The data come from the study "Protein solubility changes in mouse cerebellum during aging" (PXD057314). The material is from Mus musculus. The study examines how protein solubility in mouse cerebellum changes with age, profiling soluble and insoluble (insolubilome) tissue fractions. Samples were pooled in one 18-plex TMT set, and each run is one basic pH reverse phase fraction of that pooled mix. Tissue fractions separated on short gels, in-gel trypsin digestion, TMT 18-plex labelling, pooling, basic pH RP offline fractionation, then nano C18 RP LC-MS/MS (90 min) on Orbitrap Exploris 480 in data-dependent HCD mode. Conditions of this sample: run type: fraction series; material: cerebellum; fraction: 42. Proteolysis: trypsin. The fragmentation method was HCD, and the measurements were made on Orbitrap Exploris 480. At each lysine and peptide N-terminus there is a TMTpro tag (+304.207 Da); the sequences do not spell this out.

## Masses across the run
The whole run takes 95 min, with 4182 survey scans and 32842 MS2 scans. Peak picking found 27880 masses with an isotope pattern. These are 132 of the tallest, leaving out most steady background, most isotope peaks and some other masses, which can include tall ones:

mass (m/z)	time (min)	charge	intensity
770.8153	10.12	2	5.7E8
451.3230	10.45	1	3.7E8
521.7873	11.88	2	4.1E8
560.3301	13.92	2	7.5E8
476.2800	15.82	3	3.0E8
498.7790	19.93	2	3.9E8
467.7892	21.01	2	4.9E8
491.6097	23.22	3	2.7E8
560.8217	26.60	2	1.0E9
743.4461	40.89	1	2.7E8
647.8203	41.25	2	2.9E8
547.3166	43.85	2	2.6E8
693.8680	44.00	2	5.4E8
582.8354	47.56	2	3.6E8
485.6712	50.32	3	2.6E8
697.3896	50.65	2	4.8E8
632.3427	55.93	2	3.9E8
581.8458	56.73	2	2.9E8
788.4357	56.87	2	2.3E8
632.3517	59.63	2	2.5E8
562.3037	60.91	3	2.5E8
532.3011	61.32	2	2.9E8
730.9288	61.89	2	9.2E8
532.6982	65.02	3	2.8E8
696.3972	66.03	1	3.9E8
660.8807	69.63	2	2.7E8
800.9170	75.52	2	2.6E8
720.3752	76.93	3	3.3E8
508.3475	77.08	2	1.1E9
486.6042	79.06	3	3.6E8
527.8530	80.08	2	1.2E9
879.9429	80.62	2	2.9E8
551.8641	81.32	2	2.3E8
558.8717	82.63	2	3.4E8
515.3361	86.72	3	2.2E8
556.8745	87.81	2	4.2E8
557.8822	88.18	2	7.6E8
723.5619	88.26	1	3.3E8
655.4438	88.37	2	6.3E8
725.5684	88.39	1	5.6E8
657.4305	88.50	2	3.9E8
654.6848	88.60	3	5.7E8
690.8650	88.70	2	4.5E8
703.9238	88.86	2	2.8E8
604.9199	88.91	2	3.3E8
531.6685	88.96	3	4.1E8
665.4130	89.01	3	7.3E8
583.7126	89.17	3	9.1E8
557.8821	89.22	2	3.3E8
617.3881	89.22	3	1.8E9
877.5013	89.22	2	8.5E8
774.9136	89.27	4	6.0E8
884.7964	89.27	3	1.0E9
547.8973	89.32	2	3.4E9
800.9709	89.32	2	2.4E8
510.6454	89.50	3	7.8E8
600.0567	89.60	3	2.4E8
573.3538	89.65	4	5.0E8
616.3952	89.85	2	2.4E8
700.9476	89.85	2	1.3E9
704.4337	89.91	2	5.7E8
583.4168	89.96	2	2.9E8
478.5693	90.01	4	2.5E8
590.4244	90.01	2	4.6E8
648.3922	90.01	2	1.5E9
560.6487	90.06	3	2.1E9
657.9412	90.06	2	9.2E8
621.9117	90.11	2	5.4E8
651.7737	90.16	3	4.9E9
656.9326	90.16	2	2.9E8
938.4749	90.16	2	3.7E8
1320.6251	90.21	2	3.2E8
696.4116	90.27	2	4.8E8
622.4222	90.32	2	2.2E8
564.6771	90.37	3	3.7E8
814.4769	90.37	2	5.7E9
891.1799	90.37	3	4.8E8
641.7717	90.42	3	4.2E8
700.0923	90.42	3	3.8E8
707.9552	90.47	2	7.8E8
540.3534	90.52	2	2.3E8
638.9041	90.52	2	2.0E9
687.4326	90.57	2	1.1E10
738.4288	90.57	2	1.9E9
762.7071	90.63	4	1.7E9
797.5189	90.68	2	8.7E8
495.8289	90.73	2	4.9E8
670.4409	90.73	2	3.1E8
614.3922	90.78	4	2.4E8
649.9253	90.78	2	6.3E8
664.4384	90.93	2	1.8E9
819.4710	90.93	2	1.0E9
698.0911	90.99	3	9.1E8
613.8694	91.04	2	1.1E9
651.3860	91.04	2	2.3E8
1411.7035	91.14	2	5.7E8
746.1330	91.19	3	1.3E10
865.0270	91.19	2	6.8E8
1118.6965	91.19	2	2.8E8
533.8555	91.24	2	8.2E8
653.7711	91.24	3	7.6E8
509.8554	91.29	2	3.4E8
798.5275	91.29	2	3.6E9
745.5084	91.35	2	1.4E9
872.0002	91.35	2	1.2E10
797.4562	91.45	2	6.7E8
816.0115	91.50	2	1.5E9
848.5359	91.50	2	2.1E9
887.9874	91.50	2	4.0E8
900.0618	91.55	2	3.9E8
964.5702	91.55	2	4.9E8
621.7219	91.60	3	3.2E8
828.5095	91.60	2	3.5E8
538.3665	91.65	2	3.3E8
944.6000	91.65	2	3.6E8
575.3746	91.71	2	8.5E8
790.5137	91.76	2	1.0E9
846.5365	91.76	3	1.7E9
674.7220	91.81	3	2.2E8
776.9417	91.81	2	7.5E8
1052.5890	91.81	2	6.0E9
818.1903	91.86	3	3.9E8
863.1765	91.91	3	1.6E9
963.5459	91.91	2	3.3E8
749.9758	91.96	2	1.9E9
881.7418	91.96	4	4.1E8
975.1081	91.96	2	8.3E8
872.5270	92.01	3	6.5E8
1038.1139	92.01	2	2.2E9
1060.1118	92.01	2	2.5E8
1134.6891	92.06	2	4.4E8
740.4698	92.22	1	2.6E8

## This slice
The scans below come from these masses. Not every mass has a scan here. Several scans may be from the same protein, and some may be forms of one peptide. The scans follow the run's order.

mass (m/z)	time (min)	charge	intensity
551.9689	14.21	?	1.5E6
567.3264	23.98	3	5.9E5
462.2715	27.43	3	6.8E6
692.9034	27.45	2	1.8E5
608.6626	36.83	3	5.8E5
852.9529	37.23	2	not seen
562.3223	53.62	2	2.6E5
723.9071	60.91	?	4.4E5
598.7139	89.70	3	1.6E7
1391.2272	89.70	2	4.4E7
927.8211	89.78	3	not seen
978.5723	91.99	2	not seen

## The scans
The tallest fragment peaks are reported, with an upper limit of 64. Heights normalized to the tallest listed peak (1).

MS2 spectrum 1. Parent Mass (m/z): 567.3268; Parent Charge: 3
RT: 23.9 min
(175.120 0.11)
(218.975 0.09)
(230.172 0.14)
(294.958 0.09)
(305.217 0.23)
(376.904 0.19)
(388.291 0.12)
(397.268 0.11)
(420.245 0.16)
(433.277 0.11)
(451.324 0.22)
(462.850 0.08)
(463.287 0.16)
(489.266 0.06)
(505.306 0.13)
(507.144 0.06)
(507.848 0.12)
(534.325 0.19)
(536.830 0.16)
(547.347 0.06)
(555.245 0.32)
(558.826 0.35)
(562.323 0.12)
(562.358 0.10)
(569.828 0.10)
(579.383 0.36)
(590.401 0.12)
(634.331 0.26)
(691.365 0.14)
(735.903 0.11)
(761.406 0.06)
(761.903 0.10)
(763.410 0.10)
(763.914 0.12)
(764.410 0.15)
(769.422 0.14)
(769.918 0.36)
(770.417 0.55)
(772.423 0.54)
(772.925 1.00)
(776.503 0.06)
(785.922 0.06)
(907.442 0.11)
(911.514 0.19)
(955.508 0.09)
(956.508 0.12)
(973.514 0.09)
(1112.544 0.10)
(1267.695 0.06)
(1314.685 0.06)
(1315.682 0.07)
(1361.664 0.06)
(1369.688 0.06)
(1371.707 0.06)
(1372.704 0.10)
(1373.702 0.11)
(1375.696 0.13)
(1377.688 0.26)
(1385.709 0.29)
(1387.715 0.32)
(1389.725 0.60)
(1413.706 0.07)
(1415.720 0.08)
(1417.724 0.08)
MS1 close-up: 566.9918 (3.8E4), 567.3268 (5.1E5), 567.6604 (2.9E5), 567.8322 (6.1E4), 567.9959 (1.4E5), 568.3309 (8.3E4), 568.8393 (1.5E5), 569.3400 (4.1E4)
Proposed peptides:
#1 QEESESVRK [90%]
From: Platelet-activating factor acetylhydrolase (Pla2g7, Q60963)
Ion assignments: {"whole tag": 305.217, "y4++": 397.268, "b1": 433.277, "y1": 451.324, "y6++": 505.306, "a2": 534.325, "b2": 562.323, "y7++": 569.828, "y2-NH3": 590.401, "b3": 691.365, "y4-NH3": 776.503, "b5": 907.442, "y8": 1267.695}

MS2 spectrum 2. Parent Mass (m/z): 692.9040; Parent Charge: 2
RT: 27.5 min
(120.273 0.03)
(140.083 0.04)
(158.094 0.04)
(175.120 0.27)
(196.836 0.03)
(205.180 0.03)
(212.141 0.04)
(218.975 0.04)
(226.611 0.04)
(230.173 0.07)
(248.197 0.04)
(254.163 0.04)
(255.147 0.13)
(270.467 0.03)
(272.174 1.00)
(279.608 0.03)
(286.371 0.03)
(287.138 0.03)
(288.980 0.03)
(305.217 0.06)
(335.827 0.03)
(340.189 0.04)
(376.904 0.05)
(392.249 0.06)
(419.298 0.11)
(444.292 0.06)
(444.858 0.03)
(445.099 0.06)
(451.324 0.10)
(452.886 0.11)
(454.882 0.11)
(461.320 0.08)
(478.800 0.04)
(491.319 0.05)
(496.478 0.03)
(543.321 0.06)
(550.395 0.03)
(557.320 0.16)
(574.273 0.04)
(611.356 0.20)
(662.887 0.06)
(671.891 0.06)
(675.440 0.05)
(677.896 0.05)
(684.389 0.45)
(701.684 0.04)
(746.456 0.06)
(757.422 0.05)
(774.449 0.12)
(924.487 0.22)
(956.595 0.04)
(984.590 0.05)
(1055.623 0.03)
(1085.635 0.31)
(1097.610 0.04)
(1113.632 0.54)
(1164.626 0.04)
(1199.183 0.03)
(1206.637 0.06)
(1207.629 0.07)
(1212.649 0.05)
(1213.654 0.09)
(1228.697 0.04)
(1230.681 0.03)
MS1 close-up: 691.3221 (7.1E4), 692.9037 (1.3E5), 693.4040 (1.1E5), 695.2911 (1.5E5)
Proposed peptides:
#1 RPSEPLEPR [95%]
From: Isoform 2 of Protein RUFY3 (Rufy3, Q9D394-2) (or a close relative)
Ion assignments: {"y1-NH3": 158.094, "y1": 175.120, "y2-H2O": 254.163, "y2-NH3": 255.147, "y2": 272.174, "whole tag": 305.217, "internal EPL": 340.189, "b1": 461.320, "b7++": 557.320, "y5": 611.356, "precursor-NH3++": 684.389, "a4": 746.456, "b4-NH3": 757.422, "b4": 774.449, "y8": 924.487, "a6": 956.595, "b6": 984.590, "a7": 1085.635, "b7": 1113.632}

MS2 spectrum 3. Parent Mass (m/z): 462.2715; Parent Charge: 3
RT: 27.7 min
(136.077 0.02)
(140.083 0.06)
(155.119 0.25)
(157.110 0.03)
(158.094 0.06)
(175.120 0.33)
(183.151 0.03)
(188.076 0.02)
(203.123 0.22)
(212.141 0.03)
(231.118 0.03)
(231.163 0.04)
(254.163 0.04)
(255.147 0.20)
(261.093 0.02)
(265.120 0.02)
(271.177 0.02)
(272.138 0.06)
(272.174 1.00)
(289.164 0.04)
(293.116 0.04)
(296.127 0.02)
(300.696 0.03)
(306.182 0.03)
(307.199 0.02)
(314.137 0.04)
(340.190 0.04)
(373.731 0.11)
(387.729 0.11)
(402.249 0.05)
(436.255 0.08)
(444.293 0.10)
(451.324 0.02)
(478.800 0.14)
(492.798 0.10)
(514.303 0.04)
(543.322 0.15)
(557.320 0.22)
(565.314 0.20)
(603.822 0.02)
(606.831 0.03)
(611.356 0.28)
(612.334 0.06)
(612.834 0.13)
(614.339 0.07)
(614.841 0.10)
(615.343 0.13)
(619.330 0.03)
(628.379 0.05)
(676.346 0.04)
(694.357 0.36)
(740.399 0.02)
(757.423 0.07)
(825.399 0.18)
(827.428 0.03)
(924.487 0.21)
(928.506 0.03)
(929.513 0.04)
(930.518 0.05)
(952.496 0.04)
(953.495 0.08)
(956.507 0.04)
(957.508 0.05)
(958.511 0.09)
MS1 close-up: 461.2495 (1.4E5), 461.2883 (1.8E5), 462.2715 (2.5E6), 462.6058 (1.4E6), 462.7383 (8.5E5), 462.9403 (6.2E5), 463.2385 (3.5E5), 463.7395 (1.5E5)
The same neutral mass as scan 2, in a different charge state and at about the same time. Shared peaks include that scan's b7++, y1, y2, y5 and y8.
Proposed peptides:
#1 RPSEPLEPR [99%]
From: Isoform 2 of Protein RUFY3 (Rufy3, Q9D394-2) (or a close relative)
Ion assignments: {"y1-H2O": 157.110, "y1-NH3": 158.094, "y1": 175.120, "b1++": 231.163, "y2-H2O": 254.163, "y2-NH3": 255.147, "b2-NH3++": 271.177, "y2": 272.174, "internal PSE-H2O": 296.127, "y5++": 306.182, "internal PSE": 314.137, "internal EPL": 340.190, "b4++": 387.729, "b5++": 436.255, "b6++": 492.798, "y4": 514.303, "b7++": 557.320, "y5": 611.356, "b3-NH3": 628.379, "y6": 740.399, "b4-NH3": 757.423, "y7": 827.428, "y8": 924.487}

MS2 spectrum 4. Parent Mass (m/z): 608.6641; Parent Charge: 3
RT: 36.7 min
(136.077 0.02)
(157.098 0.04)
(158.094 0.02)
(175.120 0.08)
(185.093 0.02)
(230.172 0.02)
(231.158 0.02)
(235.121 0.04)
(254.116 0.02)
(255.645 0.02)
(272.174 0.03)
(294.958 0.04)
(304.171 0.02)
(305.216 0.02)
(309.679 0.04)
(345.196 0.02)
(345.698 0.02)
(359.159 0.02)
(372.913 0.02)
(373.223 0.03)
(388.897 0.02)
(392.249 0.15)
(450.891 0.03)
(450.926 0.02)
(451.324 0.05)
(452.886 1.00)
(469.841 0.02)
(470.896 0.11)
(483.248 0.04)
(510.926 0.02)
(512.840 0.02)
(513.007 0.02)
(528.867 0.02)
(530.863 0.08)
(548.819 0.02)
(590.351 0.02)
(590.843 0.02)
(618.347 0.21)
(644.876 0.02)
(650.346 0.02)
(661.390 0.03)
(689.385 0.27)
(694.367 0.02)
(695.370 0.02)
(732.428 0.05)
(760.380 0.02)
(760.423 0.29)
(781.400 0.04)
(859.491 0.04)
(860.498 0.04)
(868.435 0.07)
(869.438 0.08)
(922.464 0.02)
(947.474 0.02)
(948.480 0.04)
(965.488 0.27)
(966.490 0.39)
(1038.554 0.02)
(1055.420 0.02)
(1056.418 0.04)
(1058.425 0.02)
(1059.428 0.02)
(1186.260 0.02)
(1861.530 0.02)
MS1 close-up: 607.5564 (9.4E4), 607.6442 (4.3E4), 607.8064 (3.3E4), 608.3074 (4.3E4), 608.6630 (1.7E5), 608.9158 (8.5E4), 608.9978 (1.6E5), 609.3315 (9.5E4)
Proposed peptides:
#1 SPEAAVPSSSPHTPR [99%]
From: Protein Shroom3 (Shroom3, Q9QXN0)
Ion assignments: {"y1-NH3": 158.094, "y1": 175.120, "y4++": 255.645, "y2": 272.174, "y5++": 304.171, "whole tag": 305.216, "internal PSSS": 359.159, "y3": 373.223, "b1": 392.249, "y9++": 483.248, "a3": 590.351, "b3": 618.347, "a4": 661.390, "b4": 689.385, "y6": 694.367, "a5": 732.428, "b5": 760.423, "y7": 781.400, "b6": 859.491, "b6 M+1": 860.498, "y8": 868.435, "y9-H2O": 947.474, "y9": 965.488}

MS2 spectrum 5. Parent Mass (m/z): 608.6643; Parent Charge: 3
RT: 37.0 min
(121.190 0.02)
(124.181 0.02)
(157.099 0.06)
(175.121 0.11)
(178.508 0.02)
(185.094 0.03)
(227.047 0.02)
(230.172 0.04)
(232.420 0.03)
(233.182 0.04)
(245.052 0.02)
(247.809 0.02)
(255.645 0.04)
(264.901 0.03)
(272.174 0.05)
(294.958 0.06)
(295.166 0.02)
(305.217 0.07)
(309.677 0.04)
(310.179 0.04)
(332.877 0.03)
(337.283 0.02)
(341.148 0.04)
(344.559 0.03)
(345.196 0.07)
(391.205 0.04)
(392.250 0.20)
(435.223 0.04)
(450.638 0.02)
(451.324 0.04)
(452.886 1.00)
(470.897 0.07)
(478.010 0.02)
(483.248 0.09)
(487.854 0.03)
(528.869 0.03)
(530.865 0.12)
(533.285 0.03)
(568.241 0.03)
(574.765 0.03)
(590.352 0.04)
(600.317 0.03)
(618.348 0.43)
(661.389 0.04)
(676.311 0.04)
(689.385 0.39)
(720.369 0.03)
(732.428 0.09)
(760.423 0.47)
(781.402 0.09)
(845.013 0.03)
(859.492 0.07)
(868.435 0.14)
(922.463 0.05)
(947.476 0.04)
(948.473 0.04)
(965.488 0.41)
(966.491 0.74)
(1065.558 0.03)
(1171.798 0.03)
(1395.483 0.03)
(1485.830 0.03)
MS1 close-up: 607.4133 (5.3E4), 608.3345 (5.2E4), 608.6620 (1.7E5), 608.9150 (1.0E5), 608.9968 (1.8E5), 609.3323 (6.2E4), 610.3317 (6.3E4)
The same precursor as scan 4 and at about the same time. Recurring here: scan 4's b6, y1, y2, y4++, y7, y8, y9 and y9++.
Proposed peptides:
#1 SPEAAVPSSSPHTPR [99%]
From: Protein Shroom3 (Shroom3, Q9QXN0)
Ion assignments: {"internal PS-CO": 157.099, "y1": 175.121, "internal PS": 185.094, "y4++": 255.645, "y2": 272.174, "y5-H2O++": 295.166, "whole tag": 305.217, "y7++": 391.205, "b1": 392.250, "y9++": 483.248, "a3": 590.352, "b3": 618.348, "a4": 661.389, "b4": 689.385, "a5": 732.428, "b5": 760.423, "y7": 781.402, "b6": 859.492, "y8": 868.435, "y9-H2O": 947.476, "y9-H2O M+1": 948.473, "y9": 965.488}

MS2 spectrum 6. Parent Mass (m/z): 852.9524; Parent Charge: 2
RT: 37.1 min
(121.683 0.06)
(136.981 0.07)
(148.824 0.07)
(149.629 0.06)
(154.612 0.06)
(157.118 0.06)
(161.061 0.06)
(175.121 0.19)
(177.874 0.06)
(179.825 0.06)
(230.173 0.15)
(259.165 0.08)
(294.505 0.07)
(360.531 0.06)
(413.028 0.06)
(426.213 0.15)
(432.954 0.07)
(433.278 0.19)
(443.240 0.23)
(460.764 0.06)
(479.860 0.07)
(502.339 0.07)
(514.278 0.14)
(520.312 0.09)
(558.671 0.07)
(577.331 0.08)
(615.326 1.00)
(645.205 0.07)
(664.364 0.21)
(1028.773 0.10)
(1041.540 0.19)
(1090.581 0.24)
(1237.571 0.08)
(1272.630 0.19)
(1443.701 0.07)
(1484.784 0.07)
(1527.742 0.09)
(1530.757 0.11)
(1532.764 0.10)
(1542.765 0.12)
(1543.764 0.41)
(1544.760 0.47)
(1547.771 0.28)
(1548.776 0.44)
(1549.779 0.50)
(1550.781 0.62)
Proposed peptides:
#1 QSGSPTLDTAPNGR [99%]
From: Sodium-dependent neutral amino acid transporter B(0)AT2 (Slc6a15, Q8BG16)
Ion assignments: {"y1": 175.121, "y4-NH3": 426.213, "b1": 433.278, "y4": 443.240, "y5": 514.278, "b2": 520.312, "b3": 577.331, "y6": 615.326, "b4": 664.364, "y10": 1041.540, "b8": 1090.581, "y13": 1272.630}

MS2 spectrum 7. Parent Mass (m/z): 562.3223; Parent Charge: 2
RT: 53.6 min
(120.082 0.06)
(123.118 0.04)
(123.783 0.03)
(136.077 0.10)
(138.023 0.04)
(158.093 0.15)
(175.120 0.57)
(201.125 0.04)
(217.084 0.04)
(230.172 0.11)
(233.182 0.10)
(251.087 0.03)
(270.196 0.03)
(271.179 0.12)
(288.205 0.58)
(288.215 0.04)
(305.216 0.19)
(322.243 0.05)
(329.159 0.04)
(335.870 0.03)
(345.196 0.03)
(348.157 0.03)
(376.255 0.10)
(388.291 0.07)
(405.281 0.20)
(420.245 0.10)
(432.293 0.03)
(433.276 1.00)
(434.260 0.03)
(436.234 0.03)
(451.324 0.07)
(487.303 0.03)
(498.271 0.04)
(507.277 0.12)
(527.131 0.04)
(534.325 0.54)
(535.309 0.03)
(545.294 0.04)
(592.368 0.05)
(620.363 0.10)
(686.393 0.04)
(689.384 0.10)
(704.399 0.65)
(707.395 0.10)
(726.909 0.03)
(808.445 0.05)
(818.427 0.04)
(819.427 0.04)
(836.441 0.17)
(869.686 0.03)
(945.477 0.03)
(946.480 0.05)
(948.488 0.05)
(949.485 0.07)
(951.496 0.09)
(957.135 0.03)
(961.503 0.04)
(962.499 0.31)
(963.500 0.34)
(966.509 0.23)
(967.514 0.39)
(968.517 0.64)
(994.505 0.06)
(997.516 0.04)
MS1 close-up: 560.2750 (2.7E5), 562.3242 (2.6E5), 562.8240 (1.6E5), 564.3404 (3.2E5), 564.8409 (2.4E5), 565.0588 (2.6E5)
Proposed peptides:
#1 DSLSELR [98%]
From: UV radiation resistance-associated protein (Uvrag, Q8K245)
Ion assignments: {"y1-NH3": 158.093, "y1": 175.120, "y2-H2O": 270.196, "y2-NH3": 271.179, "y2": 288.205, "whole tag": 305.216, "b1": 420.245, "b2": 507.277, "a3": 592.368, "b3": 620.363, "y6-H2O": 686.393, "b4-H2O": 689.384, "y6": 704.399, "b4": 707.395, "a5": 808.445, "b5-H2O": 818.427, "b5": 836.441}

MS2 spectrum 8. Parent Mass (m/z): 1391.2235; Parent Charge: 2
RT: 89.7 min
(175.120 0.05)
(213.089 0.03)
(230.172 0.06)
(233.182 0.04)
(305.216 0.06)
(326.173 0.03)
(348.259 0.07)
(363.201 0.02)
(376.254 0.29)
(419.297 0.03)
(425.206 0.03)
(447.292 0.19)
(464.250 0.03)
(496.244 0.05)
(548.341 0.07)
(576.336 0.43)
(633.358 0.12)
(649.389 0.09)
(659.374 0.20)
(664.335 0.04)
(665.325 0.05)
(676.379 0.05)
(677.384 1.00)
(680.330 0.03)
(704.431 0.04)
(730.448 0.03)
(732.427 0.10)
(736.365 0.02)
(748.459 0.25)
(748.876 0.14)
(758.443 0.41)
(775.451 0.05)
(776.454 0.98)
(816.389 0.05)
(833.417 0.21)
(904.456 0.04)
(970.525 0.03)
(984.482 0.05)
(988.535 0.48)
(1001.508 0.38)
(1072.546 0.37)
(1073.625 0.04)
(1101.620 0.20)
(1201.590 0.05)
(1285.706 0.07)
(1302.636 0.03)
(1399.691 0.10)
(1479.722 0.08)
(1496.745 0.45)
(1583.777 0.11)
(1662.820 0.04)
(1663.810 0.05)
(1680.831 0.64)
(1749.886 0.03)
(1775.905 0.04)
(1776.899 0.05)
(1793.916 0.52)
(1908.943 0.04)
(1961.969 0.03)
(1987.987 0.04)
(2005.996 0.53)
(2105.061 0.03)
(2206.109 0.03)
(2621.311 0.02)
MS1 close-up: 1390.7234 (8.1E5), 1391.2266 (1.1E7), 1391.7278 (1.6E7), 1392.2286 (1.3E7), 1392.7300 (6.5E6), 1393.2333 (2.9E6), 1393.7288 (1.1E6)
Proposed peptides:
#1 AAETVPDLPSPPTEAPAPASNTSTR [99%]
From: TOM1-like protein 2 (Tom1l2, Q5SRX1)
Ion assignments: {"y1": 175.120, "internal PD": 213.089, "whole tag": 305.216, "internal PDL": 326.173, "a1": 348.259, "y3": 363.201, "b1": 376.254, "a2": 419.297, "internal PPTE": 425.206, "b2": 447.292, "y4": 464.250, "internal PPTEA": 496.244, "a3": 548.341, "b3": 576.336, "a4": 649.389, "b4-H2O": 659.374, "y6": 665.325, "b4": 677.384, "y7": 736.365, "a5": 748.459, "y15++": 748.876, "b5-H2O": 758.443, "b5": 776.454, "y8-NH3": 816.389, "y8": 833.417, "y9": 904.456, "b7-H2O": 970.525, "y10-NH3": 984.482, "b7": 988.535, "y10": 1001.508, "y11": 1072.546, "a8": 1073.625, "b8": 1101.620, "y12": 1201.590, "b10": 1285.706, "y13": 1302.636, "y14": 1399.691, "y15-NH3": 1479.722, "y15": 1496.745, "y16": 1583.777, "y17-H2O": 1662.820, "y17-NH3": 1663.810, "y17": 1680.831, "y18-H2O": 1775.905, "y18-NH3": 1776.899, "y18": 1793.916, "y19": 1908.943, "y20-H2O": 1987.987, "y20": 2005.996, "y21": 2105.061, "y22": 2206.109}

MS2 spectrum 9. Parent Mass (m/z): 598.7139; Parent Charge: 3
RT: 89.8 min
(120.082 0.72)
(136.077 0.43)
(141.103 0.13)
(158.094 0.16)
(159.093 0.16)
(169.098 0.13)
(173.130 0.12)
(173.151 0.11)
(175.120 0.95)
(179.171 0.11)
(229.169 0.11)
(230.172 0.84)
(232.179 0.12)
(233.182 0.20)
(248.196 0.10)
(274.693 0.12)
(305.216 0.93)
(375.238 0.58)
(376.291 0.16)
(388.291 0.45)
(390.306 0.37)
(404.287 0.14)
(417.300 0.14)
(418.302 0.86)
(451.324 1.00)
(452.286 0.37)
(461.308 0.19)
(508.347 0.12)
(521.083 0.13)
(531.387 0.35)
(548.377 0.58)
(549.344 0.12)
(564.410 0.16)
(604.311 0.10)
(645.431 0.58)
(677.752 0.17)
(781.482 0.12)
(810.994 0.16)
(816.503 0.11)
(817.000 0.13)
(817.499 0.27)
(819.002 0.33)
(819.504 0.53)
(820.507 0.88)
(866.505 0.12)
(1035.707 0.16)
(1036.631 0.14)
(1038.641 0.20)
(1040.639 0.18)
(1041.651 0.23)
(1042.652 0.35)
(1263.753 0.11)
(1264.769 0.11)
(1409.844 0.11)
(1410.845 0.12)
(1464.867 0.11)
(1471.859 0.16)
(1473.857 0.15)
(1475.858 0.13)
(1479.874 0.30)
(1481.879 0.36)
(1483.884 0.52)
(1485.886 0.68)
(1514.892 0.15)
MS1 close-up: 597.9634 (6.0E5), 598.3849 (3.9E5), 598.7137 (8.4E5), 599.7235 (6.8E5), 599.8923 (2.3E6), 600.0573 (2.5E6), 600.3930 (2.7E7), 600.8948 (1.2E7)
Proposed peptides:
#1 LLNLKNDSLR [99%]
From: Translin (Tsn, Q62348)
Ion assignments: {"y1-NH3": 158.094, "y1": 175.120, "whole tag": 305.216, "y3": 375.238, "a1": 390.306, "b1": 418.302, "b2": 531.387, "y5": 604.311, "b3": 645.431, "y8": 1263.753}

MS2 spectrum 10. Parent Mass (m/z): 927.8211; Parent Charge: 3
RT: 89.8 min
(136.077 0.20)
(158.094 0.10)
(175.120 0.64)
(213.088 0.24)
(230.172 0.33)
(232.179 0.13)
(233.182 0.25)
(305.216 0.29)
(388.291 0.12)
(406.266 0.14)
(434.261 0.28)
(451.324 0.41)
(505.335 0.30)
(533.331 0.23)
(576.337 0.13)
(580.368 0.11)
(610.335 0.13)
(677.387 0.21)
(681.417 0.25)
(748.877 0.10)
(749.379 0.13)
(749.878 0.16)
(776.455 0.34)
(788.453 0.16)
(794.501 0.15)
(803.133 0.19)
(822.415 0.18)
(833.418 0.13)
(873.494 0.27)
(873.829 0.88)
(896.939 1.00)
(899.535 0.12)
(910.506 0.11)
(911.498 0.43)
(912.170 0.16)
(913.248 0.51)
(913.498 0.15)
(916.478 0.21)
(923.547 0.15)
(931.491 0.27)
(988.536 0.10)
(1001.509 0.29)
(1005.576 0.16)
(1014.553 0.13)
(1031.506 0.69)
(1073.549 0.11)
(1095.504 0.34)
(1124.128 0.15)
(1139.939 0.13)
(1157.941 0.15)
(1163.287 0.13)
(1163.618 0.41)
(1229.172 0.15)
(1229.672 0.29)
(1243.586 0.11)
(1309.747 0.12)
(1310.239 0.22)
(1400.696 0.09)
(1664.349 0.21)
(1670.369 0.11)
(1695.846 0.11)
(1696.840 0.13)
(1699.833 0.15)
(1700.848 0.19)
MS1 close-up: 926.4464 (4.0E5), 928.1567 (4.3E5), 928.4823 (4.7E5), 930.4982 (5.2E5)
Same neutral mass as scan 8, at another charge and at about the same time. Recurring here: scan 8's b3, b4, b5, b7, y1, y8, y10 and y15++.
Proposed peptides:
#1 AAETVPDLPSPPTEAPAPASNTSTR [90%]
From: TOM1-like protein 2 (Tom1l2, Q5SRX1)
Ion assignments: {"y1-NH3": 158.094, "y1": 175.120, "whole tag": 305.216, "b3": 576.337, "b4": 677.387, "y15++": 748.877, "y15++ M+1": 749.379, "y15++ M+2": 749.878, "b5": 776.455, "y8": 833.418, "b7": 988.536, "y10": 1001.509}

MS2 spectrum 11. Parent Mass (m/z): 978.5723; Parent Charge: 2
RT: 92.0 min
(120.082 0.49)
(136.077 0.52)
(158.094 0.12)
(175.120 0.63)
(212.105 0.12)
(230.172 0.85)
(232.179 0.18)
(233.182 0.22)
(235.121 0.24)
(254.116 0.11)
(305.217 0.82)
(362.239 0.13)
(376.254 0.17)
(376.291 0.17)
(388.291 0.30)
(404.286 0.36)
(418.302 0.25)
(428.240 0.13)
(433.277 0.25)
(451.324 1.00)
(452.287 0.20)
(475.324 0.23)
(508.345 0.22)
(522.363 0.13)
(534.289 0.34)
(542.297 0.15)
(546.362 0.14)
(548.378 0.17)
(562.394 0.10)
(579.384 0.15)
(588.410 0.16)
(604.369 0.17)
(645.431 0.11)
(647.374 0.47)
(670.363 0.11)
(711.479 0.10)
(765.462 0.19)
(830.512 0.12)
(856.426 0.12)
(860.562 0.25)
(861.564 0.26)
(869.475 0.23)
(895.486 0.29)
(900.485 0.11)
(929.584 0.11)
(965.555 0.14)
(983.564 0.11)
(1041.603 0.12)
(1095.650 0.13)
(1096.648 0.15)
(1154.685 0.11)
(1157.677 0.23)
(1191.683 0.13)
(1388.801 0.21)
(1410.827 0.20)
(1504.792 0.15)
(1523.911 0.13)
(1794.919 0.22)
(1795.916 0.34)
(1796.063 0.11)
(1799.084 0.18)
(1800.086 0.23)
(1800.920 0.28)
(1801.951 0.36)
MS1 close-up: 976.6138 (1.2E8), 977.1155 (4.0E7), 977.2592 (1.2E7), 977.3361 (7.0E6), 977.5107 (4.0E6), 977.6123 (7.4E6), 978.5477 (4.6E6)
Proposed peptides:
#1 GLLAGNVFDWGAK [98%]
From: 4'-phosphopantetheine phosphatase (Pank4, Q80YV4)
Ion assignments: {"imm. F": 120.082, "whole tag": 305.217, "b1": 362.239, "y1": 451.324, "b2": 475.324, "y2": 522.363, "y3": 579.384, "b3": 588.410, "y4": 765.462, "b6": 830.512, "b7": 929.584, "b9": 1191.683}

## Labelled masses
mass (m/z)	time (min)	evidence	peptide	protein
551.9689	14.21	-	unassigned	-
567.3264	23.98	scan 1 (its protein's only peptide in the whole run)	QEESESVRK	Pla2g7 (rests on one peptide)
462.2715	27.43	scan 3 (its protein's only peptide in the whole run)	RPSEPLEPR	Rufy3 (or a close relative) (rests on one peptide)
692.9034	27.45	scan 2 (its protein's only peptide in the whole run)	RPSEPLEPR	Rufy3 (or a close relative) (rests on one peptide)
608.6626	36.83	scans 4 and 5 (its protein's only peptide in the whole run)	SPEAAVPSSSPHTPR	Shroom3 (rests on one peptide)
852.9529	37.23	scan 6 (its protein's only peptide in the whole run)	QSGSPTLDTAPNGR	Slc6a15 (rests on one peptide)
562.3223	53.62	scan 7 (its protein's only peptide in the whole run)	DSLSELR	Uvrag (rests on one peptide)
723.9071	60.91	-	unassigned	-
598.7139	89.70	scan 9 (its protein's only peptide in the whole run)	LLNLKNDSLR	Tsn (rests on one peptide)
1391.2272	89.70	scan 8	AAETVPDLPSPPTEAPAPASNTSTR	Tom1l2
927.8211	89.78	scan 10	AAETVPDLPSPPTEAPAPASNTSTR	Tom1l2
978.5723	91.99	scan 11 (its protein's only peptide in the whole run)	GLLAGNVFDWGAK	Pank4 (rests on one peptide)